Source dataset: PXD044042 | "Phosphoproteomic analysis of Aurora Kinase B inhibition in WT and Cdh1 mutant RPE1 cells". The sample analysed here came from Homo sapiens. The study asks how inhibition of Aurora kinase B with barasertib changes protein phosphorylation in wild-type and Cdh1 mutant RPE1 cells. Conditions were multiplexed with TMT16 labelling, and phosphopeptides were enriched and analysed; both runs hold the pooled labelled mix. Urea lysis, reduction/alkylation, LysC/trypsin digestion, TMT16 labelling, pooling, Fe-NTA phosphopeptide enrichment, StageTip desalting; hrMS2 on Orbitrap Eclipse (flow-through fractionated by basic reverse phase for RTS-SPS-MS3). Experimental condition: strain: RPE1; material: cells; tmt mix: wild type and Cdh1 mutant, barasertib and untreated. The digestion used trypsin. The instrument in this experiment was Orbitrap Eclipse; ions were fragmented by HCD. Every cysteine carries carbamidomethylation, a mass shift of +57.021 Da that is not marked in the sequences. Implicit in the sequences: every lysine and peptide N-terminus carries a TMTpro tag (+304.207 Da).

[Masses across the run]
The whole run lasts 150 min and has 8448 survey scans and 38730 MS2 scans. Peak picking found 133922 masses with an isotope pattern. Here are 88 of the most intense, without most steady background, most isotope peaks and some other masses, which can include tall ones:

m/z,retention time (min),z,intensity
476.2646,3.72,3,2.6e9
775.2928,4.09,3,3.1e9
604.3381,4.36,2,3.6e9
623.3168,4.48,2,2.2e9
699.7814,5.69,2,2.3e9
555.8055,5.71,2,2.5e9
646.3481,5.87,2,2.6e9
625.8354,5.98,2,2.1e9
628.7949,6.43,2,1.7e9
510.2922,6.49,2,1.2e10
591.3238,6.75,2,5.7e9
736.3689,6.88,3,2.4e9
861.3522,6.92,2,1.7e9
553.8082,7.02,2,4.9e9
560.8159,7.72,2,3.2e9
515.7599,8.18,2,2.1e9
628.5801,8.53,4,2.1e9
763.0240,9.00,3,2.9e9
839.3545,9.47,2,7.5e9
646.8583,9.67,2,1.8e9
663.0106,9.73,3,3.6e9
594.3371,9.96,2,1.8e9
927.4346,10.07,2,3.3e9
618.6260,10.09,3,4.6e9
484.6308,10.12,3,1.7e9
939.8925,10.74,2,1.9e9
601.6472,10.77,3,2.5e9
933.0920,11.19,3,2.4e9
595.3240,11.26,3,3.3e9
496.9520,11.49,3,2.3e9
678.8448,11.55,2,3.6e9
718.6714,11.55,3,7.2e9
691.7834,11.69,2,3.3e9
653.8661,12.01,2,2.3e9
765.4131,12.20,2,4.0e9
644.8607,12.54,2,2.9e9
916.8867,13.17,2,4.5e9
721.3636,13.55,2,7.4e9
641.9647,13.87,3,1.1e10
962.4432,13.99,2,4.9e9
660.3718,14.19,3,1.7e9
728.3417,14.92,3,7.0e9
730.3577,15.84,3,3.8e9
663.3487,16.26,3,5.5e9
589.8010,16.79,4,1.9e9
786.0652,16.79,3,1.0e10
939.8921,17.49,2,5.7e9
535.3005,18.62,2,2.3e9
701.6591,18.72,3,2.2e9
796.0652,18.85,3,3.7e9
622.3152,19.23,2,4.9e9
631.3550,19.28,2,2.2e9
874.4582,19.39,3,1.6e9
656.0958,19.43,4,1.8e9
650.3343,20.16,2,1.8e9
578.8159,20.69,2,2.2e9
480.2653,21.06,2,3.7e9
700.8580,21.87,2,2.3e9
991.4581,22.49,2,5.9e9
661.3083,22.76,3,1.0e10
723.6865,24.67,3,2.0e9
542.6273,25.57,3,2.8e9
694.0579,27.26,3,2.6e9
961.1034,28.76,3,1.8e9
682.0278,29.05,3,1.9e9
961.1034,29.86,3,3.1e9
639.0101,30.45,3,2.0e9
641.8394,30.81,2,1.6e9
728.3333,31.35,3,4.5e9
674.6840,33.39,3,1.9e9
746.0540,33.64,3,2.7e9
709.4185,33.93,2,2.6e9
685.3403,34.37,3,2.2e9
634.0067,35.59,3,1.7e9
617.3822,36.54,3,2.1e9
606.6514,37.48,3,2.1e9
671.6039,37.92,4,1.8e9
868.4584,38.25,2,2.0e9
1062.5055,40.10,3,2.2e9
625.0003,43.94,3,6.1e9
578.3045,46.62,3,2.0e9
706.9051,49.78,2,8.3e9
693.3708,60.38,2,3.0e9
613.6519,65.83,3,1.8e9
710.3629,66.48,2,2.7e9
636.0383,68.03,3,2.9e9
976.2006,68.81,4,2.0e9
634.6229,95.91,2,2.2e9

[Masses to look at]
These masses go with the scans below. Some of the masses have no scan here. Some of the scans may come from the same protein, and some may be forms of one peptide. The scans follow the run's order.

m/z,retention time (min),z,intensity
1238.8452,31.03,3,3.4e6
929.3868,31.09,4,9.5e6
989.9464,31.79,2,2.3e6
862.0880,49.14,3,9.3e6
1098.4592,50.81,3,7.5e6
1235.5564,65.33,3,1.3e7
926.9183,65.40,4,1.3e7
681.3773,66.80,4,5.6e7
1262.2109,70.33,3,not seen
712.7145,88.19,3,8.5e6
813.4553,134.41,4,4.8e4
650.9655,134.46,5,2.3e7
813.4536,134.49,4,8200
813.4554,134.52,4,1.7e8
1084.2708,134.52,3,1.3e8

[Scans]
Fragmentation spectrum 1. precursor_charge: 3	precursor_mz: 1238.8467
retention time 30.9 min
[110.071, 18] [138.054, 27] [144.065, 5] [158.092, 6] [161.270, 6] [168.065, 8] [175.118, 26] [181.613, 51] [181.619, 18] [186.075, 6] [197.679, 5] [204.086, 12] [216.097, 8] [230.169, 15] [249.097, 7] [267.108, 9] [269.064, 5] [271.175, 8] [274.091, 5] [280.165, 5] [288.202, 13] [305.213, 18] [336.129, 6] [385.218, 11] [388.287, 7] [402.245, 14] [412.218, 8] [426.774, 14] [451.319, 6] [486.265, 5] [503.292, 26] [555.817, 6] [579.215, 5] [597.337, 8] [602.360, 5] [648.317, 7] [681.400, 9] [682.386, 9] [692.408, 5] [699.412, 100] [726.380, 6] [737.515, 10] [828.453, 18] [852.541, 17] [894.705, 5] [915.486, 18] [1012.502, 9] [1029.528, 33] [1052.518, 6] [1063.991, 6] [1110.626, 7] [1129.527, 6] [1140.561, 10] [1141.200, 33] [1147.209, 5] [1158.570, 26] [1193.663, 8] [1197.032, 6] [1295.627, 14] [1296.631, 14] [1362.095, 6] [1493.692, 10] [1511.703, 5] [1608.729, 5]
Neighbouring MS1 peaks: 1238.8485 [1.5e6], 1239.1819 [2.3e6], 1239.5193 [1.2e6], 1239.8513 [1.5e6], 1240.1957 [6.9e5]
Peak annotations: 699.412 [y6] | 1029.528 [y9] | 175.118 [y1] | 1158.570 [y10] | 503.292 [y4] | 828.453 [y7] | 915.486 [y8] | 110.071 [imm. H] | 305.213 [cleaved tag] | 852.541 [b2] | 402.245 [y3] | 1296.631 [y11 isotope] | 1295.627 [y11] | 426.774 [b2 2+] | 288.202 [y2] | 385.218 [y3-NH3] | 1140.561 [y10-H2O] | 737.515 [b1] | 1493.692 [y13-H3PO4] | 1012.502 [y9-NH3] | 682.386 [y6-NH3] | 681.400 [y6-H2O] | 267.108 [internal EH] | 1193.663 [b5-H3PO4] | 271.175 [y2-NH3] | 412.218 [internal PVTN] | 597.337 [b5-H3PO4 2+] | 216.097 [internal TN] | 648.317 [y11 2+] | 1110.626 [b4] | 249.097 [internal EH-H2O] | 158.092 [y1-NH3] | 555.817 [b4 2+] | 726.380 [b7-H3PO4 2+] | 602.360 [y5] | 1608.729 [y14-H3PO4] | 486.265 [y4-NH3]
Possible sequences:
1) KDEET[Phospho]EES[Phospho]EYDS[Phospho]EHENSEPVTNIR (prob. 50%)
2) KDEET[Phospho]EES[Phospho]EY[Phospho]DSEHENSEPVTNIR (prob. 30%)
3) KDEET[Phospho]EESEY[Phospho]DS[Phospho]EHENSEPVTNIR (prob. 15%)
The site of the modification is ambiguous.

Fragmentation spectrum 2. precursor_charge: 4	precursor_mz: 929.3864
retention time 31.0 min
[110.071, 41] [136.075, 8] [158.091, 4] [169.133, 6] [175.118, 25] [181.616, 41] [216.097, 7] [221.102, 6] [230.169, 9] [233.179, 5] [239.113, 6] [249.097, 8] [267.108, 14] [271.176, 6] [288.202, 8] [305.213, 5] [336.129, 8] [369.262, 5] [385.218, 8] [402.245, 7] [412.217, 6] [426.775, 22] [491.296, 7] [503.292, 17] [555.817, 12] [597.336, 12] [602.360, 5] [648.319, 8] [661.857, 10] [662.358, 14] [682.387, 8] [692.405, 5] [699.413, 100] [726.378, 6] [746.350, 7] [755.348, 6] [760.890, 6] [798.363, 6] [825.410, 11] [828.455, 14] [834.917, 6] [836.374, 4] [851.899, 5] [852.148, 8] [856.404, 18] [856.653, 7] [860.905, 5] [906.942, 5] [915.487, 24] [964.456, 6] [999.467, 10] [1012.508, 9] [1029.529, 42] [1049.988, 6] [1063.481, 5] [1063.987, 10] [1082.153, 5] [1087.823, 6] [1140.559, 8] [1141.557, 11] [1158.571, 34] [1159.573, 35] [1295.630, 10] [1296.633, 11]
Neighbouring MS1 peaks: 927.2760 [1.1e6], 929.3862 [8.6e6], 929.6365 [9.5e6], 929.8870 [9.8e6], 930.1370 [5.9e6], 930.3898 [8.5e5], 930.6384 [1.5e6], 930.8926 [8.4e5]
Peak annotations: 699.413 [y6] | 1029.529 [y9] | 110.071 [imm. H] | 1159.573 [y10 isotope] | 1158.571 [y10] | 175.118 [y1] | 915.487 [y8] | 426.775 [b2 2+] | 503.292 [y4] | 828.455 [y7] | 662.358 [b6-H3PO4 2+ isotope] | 267.108 [internal EH] | 555.817 [b4 2+] | 597.336 [b5-H3PO4 2+] | 1296.633 [y11 isotope] | 1295.630 [y11] | 661.857 [b6-H3PO4 2+] | 1012.508 [y9-NH3] | 288.202 [y2] | 682.387 [y6-NH3] | 249.097 [internal EH-H2O] | 385.218 [y3-NH3] | 648.319 [y11 2+] | 136.075 [imm. Y] | 1140.559 [y10-H2O] | 402.245 [y3] | 491.296 [b3 2+] | 216.097 [internal TN] | 412.217 [internal PVTN] | 271.176 [y2-NH3] | 726.378 [b7-H3PO4 2+] | 239.113 [internal EH-CO] | 602.360 [y5] | 305.213 [cleaved tag] | 369.262 [b1 2+] | 158.091 [y1-NH3]
Possible sequences:
1) KDEET[Phospho]EESEY[Phospho]DS[Phospho]EHENSEPVTNIR (prob. 40%)
2) KDEET[Phospho]EES[Phospho]EYDS[Phospho]EHENSEPVTNIR (prob. 35%)
3) KDEET[Phospho]EES[Phospho]EY[Phospho]DSEHENSEPVTNIR (prob. 25%)
The site of the modification is ambiguous.

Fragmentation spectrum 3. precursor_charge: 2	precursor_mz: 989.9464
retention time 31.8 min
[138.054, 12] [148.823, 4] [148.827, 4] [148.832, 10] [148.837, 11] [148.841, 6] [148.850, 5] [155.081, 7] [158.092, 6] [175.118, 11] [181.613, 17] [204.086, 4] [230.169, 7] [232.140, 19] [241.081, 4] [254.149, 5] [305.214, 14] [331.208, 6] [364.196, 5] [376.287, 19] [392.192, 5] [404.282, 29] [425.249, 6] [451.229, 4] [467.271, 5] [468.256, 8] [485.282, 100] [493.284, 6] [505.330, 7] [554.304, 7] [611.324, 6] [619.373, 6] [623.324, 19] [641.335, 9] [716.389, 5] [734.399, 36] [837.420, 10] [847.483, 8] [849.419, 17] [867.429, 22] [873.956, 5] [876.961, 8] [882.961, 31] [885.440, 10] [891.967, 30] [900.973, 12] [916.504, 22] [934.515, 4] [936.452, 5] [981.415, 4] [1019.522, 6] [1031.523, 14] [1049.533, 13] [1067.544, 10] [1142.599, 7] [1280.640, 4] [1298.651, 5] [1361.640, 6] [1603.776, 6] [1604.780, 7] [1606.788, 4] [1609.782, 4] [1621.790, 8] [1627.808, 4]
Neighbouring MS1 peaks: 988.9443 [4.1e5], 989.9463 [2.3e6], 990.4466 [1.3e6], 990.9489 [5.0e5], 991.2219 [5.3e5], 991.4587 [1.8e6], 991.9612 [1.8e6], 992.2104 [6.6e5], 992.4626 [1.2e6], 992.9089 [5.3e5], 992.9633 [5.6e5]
Peak annotations: 485.282 [y5] | 734.399 [b4] | 404.282 [b1] | 867.429 [y9-H3PO4] | 916.504 [b6-H3PO4] | 376.287 [a1] | 232.140 [y2] | 305.214 [cleaved tag] | 175.118 [y1] | 641.335 [y7-H3PO4] | 847.483 [b5] | 468.256 [y5-NH3] | 155.081 [internal PG] | 554.304 [y6-H3PO4] | 1142.599 [b8-H3PO4] | 505.330 [b2] | 619.373 [b3] | 331.208 [y3] | 158.092 [y1-NH3] | 254.149 [internal PGV] | 716.389 [b4-H2O]
Possible sequences:
1) VTNDIS[Phospho]PESS[Phospho]PGVGR (prob. 98%)

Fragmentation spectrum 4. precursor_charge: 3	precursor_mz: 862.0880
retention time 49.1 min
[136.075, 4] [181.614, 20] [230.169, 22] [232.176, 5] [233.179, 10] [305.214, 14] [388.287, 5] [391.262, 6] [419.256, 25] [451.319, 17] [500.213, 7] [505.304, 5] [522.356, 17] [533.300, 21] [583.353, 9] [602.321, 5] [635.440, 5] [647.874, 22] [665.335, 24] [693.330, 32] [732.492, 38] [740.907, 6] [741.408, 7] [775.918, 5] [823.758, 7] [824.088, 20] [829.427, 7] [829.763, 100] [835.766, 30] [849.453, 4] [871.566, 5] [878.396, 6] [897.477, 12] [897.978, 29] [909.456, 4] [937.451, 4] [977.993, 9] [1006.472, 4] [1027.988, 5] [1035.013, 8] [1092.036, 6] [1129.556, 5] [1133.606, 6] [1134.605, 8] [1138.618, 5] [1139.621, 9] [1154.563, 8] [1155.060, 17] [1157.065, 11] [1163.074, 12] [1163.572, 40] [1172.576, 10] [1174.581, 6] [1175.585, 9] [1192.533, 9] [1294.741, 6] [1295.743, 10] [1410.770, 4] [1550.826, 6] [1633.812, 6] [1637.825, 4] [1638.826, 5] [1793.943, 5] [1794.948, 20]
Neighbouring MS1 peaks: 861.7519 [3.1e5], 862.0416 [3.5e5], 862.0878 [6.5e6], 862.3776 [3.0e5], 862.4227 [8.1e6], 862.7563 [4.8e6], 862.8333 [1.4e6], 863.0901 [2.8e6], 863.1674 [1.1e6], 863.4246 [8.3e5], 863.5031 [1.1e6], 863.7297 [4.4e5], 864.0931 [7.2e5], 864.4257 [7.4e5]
Peak annotations: 732.492 [y4] | 693.330 [b3] | 419.256 [b1] | 665.335 [a3] | 647.874 [y8 2+] | 533.300 [b2] | 451.319 [y1] | 522.356 [y2] | 305.214 [cleaved tag] | 897.477 [y13-H3PO4 2+] | 1295.743 [y8 isotope] | 583.353 [y7 2+] | 1192.533 [b8-H3PO4] | 829.427 [precursor-H3PO4 3+] | 741.408 [y10 2+ isotope] | 1294.741 [y8] | 391.262 [a1] | 740.907 [y10 2+] | 505.304 [a2] | 1793.943 [y13-H3PO4] | 635.440 [y3] | 871.566 [y5-NH3] | 937.451 [b5] | 1006.472 [b6-H3PO4] | 909.456 [a5] | 136.075 [imm. Y]
Possible sequences:
1) NNCPFS[Phospho]ADENYRPLAK (prob. 99%)

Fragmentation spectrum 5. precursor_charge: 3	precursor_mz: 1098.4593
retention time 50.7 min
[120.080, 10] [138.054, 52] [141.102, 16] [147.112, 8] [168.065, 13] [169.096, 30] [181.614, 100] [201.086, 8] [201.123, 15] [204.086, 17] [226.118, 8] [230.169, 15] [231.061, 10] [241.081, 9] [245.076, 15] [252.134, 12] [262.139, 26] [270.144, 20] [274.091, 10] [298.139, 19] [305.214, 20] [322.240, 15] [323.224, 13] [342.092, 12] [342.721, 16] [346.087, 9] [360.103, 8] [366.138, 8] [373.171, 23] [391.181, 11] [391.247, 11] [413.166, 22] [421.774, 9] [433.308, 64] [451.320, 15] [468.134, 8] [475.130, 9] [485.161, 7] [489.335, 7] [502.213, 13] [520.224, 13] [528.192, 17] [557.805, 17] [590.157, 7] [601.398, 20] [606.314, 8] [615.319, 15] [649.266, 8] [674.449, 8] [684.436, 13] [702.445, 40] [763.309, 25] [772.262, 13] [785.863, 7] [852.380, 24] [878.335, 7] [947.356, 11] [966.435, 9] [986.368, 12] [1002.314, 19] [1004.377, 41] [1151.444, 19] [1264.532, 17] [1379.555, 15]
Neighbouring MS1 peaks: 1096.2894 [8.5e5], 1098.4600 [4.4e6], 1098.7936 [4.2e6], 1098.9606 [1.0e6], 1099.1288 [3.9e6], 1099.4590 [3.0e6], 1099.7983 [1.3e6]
Peak annotations: -
Possible sequences: unassigned

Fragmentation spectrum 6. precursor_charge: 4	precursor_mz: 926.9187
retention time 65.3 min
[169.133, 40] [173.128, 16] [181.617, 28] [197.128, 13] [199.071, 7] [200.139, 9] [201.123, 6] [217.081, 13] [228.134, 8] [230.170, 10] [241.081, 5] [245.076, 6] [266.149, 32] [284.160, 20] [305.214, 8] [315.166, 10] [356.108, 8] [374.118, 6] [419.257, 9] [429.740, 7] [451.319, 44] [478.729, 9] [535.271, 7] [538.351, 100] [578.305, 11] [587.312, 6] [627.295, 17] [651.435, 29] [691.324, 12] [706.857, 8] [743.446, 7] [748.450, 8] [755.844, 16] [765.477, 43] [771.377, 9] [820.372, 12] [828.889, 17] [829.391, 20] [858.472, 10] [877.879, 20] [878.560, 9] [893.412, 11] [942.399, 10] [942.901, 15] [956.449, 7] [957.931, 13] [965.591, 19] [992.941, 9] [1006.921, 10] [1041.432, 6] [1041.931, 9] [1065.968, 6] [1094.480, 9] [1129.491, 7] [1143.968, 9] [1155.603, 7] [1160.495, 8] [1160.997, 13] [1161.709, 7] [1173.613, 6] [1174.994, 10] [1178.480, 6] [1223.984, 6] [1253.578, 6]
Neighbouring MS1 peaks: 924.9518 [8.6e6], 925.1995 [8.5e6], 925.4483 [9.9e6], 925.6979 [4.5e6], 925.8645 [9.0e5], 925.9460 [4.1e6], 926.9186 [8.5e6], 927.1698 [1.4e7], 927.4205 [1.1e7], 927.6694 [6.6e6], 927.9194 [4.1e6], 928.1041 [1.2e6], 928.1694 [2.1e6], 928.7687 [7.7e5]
Peak annotations: 538.351 [y2] | 451.319 [y1] | 765.477 [y4] | 169.133 [internal PV-CO] | 266.149 [internal PVS-H2O] | 651.435 [y3] | 877.879 [b12-H3PO4 2+] | 284.160 [internal PVS] | 965.591 [y6] | 627.295 [b8-H3PO4 2+] | 173.128 [internal SI-CO] | 755.844 [b10-H3PO4 2+] | 942.901 [b13-H3PO4 2+ isotope] | 217.081 [internal ES] | 197.128 [internal PV] | 820.372 [b11-H3PO4 2+] | 691.324 [b9-H3PO4 2+] | 1006.921 [b14-H3PO4 2+] | 858.472 [b5-H3PO4] | 315.166 [internal SIN] | 942.399 [b13-H3PO4 2+] | 478.729 [b5 2+] | 878.560 [y5] | 200.139 [internal IN-CO] | 419.257 [b1] | 228.134 [internal IN] | 305.214 [cleaved tag] | 748.450 [y4-NH3] | 356.108 [internal EED-H2O] | 956.449 [b5] | 1161.709 [y8] | 429.740 [b5-H3PO4 2+] | 743.446 [b4-H3PO4] | 199.071 [internal ES-H2O] | 535.271 [b6 2+] | 374.118 [internal EED] | 245.076 [internal ED] | 1253.578 [b8-H3PO4] | 201.123 [internal SI]
Possible sequences:
1) NVRS[Phospho]DIS[Phospho]DQEEDEESEGCPVSINLSK (prob. 99%)

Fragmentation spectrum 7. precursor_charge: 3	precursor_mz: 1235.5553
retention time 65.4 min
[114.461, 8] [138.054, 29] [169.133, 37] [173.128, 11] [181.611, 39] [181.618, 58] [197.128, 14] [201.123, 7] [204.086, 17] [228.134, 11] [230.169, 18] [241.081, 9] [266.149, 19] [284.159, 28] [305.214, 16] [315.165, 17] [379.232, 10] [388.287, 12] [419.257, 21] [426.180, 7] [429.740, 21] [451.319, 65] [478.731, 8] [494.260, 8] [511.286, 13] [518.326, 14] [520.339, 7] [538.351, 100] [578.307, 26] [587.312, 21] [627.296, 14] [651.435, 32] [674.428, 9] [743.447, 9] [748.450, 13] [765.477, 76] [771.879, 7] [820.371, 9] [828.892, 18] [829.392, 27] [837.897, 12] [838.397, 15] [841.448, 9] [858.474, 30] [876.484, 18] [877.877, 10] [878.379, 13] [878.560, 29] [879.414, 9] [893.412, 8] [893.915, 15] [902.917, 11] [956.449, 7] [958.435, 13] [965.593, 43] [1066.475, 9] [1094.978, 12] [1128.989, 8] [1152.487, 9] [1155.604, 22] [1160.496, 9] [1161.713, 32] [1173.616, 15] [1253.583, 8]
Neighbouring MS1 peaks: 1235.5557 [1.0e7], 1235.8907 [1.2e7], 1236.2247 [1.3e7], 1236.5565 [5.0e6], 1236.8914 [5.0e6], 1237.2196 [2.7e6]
Same neutral mass as scan 6, in a different charge state and at about the same time. Recurring here: scan 6's b5 2+, y1, y2, y3, y4, y5, y6 and y8.
Peak annotations: 538.351 [y2] | 765.477 [y4] | 451.319 [y1] | 965.593 [y6] | 169.133 [internal PV-CO] | 1161.713 [y8] | 651.435 [y3] | 858.474 [b5-H3PO4] | 878.560 [y5] | 284.159 [internal PVS] | 429.740 [b5-H3PO4 2+] | 419.257 [b1] | 266.149 [internal PVS-H2O] | 315.165 [internal SIN] | 305.214 [cleaved tag] | 518.326 [b2] | 197.128 [internal PV] | 627.296 [b8-H3PO4 2+] | 511.286 [internal PVSIN] | 748.450 [y4-NH3] | 878.379 [b12-H3PO4 2+ isotope] | 228.134 [internal IN] | 173.128 [internal SI-CO] | 877.877 [b12-H3PO4 2+] | 820.371 [b11-H3PO4 2+] | 674.428 [b3] | 743.447 [b4-H3PO4] | 478.731 [b5 2+] | 1253.583 [b8-H3PO4] | 956.449 [b5] | 520.339 [y2-H2O] | 201.123 [internal SI]
Possible sequences:
1) NVRS[Phospho]DIS[Phospho]DQEEDEESEGCPVSINLSK (prob. 95%)

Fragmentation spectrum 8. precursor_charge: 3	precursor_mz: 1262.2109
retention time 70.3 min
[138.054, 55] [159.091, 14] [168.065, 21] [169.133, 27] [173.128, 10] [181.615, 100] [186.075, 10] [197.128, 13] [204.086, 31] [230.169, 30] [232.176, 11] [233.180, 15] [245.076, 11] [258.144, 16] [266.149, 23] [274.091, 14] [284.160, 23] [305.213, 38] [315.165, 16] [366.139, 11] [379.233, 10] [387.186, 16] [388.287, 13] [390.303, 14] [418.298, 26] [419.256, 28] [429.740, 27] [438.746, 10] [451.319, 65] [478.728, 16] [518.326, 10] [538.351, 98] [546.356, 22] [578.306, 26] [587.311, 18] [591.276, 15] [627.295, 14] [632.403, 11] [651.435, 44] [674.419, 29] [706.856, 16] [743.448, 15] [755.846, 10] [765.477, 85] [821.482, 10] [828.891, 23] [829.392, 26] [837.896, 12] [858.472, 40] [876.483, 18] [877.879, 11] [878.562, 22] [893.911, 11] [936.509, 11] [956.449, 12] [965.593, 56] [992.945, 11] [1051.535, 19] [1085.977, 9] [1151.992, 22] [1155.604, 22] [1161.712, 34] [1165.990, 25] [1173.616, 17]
Relative to scan 6, this peptide measures about 79.97 Da heavier. The peaks in common include that scan's b5 2+, y1, y2, y3, y4, y5, y6 and y8.
Peak annotations: 538.351 [y2] | 765.477 [y4] | 451.319 [y1] | 965.593 [y6] | 651.435 [y3] | 858.472 [b5-H3PO4] | 305.213 [cleaved tag] | 1161.712 [y8] | 674.419 [b3] | 419.256 [b1] | 429.740 [b5-H3PO4 2+] | 169.133 [internal PV-CO] | 829.392 [y12-NH3 2+] | 284.160 [internal PVS] | 266.149 [internal PVS-H2O] | 878.562 [y5] | 478.728 [b5 2+] | 315.165 [internal SIN] | 743.448 [b4-H3PO4] | 627.295 [b8-H3PO4 2+] | 197.128 [internal PV] | 956.449 [b5] | 877.879 [b12-H3PO4 2+] | 893.911 [y13-NH3 2+] | 245.076 [internal ED] | 518.326 [b2] | 755.846 [b10-H3PO4 2+]
Possible sequences:
1) NVRS[Phospho]DIS[Phospho]DQEEDEES[Phospho]EGCPVSINLSK (prob. 95%)

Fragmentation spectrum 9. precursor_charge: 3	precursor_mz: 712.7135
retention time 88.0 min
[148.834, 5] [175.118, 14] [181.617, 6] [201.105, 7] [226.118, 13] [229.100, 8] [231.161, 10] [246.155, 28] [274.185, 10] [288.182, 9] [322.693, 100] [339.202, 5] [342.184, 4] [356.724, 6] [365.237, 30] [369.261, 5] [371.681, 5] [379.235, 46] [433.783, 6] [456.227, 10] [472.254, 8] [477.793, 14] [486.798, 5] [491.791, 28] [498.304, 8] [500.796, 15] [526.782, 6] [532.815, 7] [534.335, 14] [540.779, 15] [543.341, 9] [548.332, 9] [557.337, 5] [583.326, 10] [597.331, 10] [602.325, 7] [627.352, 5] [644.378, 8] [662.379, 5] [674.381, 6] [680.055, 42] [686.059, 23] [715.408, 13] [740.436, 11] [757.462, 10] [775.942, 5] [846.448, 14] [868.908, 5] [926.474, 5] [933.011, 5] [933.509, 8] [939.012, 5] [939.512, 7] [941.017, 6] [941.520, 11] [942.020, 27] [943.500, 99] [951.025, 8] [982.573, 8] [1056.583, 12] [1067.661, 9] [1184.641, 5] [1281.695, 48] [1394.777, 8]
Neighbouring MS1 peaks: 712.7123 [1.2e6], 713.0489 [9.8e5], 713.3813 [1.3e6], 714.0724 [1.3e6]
Peak annotations: 322.693 [b3-H3PO4 2+] | 943.500 [y8] | 1281.695 [y11] | 379.235 [b4-H3PO4 2+] | 680.055 [precursor-H3PO4 3+] | 491.791 [b6-H3PO4 2+] | 246.155 [y2] | 540.779 [b6 2+] | 175.118 [y1] | 846.448 [y7] | 715.408 [y6] | 226.118 [internal PQ] | 1056.583 [y9] | 231.161 [b1 2+] | 456.227 [internal PMLN] | 757.462 [b4-H3PO4] | 288.182 [b2 2+] | 548.332 [b7-H3PO4 2+] | 472.254 [y8 2+] | 644.378 [b3-H3PO4] | 1394.777 [y12] | 229.100 [internal PM] | 982.573 [b6-H3PO4] | 602.325 [y5] | 201.105 [internal PM-CO] | 371.681 [b3 2+] | 926.474 [y8-NH3] | 1184.641 [y10] | 775.942 [b11-H3PO4 2+] | 339.202 [internal LPQ] | 662.379 [b9-H3PO4 2+] | 342.184 [internal IPM]
Possible sequences:
1) RNS[Phospho]LPQIPMLNLEAR (prob. 99%)

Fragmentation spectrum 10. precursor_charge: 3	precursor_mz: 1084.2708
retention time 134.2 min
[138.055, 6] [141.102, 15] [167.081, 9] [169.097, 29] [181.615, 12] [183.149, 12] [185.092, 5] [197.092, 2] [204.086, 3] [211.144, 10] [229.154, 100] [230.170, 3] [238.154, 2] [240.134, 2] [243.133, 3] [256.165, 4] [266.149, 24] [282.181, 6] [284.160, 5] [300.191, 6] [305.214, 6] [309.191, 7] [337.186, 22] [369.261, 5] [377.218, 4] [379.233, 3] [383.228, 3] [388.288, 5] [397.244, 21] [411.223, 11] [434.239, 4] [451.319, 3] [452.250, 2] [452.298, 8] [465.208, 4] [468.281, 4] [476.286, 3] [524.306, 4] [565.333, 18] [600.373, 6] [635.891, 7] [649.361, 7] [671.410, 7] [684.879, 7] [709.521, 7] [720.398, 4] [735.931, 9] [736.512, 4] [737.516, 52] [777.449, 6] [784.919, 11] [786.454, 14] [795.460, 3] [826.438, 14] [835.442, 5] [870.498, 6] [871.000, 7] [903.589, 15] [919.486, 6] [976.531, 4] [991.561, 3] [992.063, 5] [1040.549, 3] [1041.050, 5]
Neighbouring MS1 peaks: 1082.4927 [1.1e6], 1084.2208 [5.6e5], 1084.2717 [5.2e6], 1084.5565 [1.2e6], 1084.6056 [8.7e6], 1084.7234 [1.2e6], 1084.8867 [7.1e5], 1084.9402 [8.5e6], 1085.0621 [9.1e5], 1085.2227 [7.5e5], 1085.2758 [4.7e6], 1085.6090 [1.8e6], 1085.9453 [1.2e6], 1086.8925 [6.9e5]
Peak annotations: 229.154 [y2] | 737.516 [b1] | 169.097 [internal PA] | 266.149 [internal PAP] | 337.186 [internal PAPA] | 397.244 [y4] | 565.333 [y6] | 903.589 [b3-H3PO4] | 141.102 [internal PA-CO] | 786.454 [b10-H3PO4 2+] | 826.438 [b10-H2O 2+] | 784.919 [b9 2+] | 411.223 [internal PALE] | 211.144 [y2-H2O] | 167.081 [internal PS-H2O] | 735.931 [b9-H3PO4 2+] | 452.298 [b3-H3PO4 2+] | 684.879 [b7 2+] | 649.361 [b6 2+] | 871.000 [b12-H3PO4 2+ isotope] | 709.521 [a1] | 671.410 [b8-H3PO4 2+] | 635.891 [b7-H3PO4 2+] | 919.486 [b12 2+] | 305.214 [cleaved tag] | 300.191 [y3] | 282.181 [y3-H2O] | 870.498 [b12-H3PO4 2+] | 600.373 [b6-H3PO4 2+] | 1041.050 [b14 2+ isotope] | 992.063 [b14-H3PO4 2+ isotope] | 284.160 [internal PSV] | 369.261 [b1 2+] | 185.092 [internal PS] | 835.442 [b10 2+] | 720.398 [b8 2+] | 434.239 [internal PAPAP] | 524.306 [internal PALEL] | 468.281 [y5] | 383.228 [internal TPAL] | 243.133 [internal LE] | 991.561 [b14-H3PO4 2+] | 379.233 [y4-H2O] | 1040.549 [b14 2+] | 240.134 [internal APA] | 452.250 [internal PSVPA]
Possible sequences:
1) KPS[Phospho]PAQAAETPALELPLPSVPAPAPL (prob. 99%)

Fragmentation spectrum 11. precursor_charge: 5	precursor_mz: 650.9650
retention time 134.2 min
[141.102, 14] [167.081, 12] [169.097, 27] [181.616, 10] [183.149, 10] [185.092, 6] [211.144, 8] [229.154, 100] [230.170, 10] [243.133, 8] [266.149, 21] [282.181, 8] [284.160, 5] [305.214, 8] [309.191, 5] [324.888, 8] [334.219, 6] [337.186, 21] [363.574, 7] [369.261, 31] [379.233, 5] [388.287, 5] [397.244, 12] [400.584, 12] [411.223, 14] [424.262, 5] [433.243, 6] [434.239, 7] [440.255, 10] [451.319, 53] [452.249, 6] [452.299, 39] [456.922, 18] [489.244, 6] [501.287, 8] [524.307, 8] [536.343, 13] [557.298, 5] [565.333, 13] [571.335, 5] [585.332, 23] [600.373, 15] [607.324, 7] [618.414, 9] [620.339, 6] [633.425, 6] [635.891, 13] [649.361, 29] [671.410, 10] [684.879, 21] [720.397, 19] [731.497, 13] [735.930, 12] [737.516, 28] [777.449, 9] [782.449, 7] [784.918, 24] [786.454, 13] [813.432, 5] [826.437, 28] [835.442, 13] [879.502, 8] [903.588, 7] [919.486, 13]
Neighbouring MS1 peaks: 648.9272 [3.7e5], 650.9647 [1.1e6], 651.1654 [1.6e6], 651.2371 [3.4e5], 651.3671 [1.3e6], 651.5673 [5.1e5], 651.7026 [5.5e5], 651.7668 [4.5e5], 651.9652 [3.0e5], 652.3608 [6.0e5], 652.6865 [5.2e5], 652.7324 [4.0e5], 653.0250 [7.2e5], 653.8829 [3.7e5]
Same neutral mass as scan 10, at another charge and at about the same time. Shared peaks include that scan's b7 2+, b8 2+, b9 2+, b10 2+, b12 2+, y2, y4 and y6.
Peak annotations: 229.154 [y2] | 452.299 [b3-H3PO4 2+] | 369.261 [b1 2+] | 649.361 [b6 2+] | 826.437 [b10-H2O 2+] | 737.516 [b1] | 169.097 [internal PA] | 784.918 [b9 2+] | 585.332 [b5 2+] | 684.879 [b7 2+] | 337.186 [internal PAPA] | 266.149 [internal PAP] | 720.397 [b8 2+] | 600.373 [b6-H3PO4 2+] | 141.102 [internal PA-CO] | 411.223 [internal PALE] | 635.891 [b7-H3PO4 2+] | 565.333 [y6] | 919.486 [b12 2+] | 536.343 [b5-H3PO4 2+] | 786.454 [b10-H3PO4 2+] | 835.442 [b10 2+] | 735.930 [b9-H3PO4 2+] | 167.081 [internal PS-H2O] | 397.244 [y4] | 671.410 [b8-H3PO4 2+] | 282.181 [y3-H2O] | 211.144 [y2-H2O] | 305.214 [cleaved tag] | 243.133 [internal LE] | 524.307 [internal PALEL] | 501.287 [b3 2+] | 434.239 [internal PAPAP] | 903.588 [b3-H3PO4] | 452.249 [internal PSVPA] | 185.092 [internal PS] | 284.160 [internal PSV] | 379.233 [y4-H2O]
Possible sequences:
1) KPS[Phospho]PAQAAETPALELPLPSVPAPAPL (prob. 90%)

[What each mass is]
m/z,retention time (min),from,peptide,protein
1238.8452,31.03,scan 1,KDEET[Phospho]EES[Phospho]EYDS[Phospho]EHENSEPVTNIR (site uncertain),PCM1
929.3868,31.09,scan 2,KDEET[Phospho]EESEY[Phospho]DS[Phospho]EHENSEPVTNIR (site uncertain),PCM1
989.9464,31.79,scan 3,VTNDIS[Phospho]PESS[Phospho]PGVGR,PCM1
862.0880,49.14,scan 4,NNCPFS[Phospho]ADENYRPLAK,PCM1
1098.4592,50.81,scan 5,unassigned,-
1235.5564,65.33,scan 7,NVRS[Phospho]DIS[Phospho]DQEEDEESEGCPVSINLSK,PCM1
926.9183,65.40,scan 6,NVRS[Phospho]DIS[Phospho]DQEEDEESEGCPVSINLSK,PCM1
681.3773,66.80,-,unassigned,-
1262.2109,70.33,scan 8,NVRS[Phospho]DIS[Phospho]DQEEDEES[Phospho]EGCPVSINLSK,PCM1
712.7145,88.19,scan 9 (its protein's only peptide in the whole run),RNS[Phospho]LPQIPMLNLEAR,PTK2B (rests on one peptide)
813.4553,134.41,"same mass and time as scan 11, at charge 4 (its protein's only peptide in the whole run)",KPS[Phospho]PAQAAETPALELPLPSVPAPAPL,NELFB (rests on one peptide)
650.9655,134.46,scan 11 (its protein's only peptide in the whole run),KPS[Phospho]PAQAAETPALELPLPSVPAPAPL,NELFB (rests on one peptide)
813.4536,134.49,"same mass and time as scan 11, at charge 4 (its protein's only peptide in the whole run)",KPS[Phospho]PAQAAETPALELPLPSVPAPAPL,NELFB (rests on one peptide)
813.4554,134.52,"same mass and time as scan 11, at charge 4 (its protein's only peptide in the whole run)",KPS[Phospho]PAQAAETPALELPLPSVPAPAPL,NELFB (rests on one peptide)
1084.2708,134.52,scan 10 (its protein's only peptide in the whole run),KPS[Phospho]PAQAAETPALELPLPSVPAPAPL,NELFB (rests on one peptide)

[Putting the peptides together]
- Scans 1, 2, 3, 4, 6, 7 and 8: 4 peptides of Pericentriolar material 1 protein (PCM1, Q15154). These scans cover residues 60-74, 526-549, 955-970 and 1762-1787 of its 2024 residues.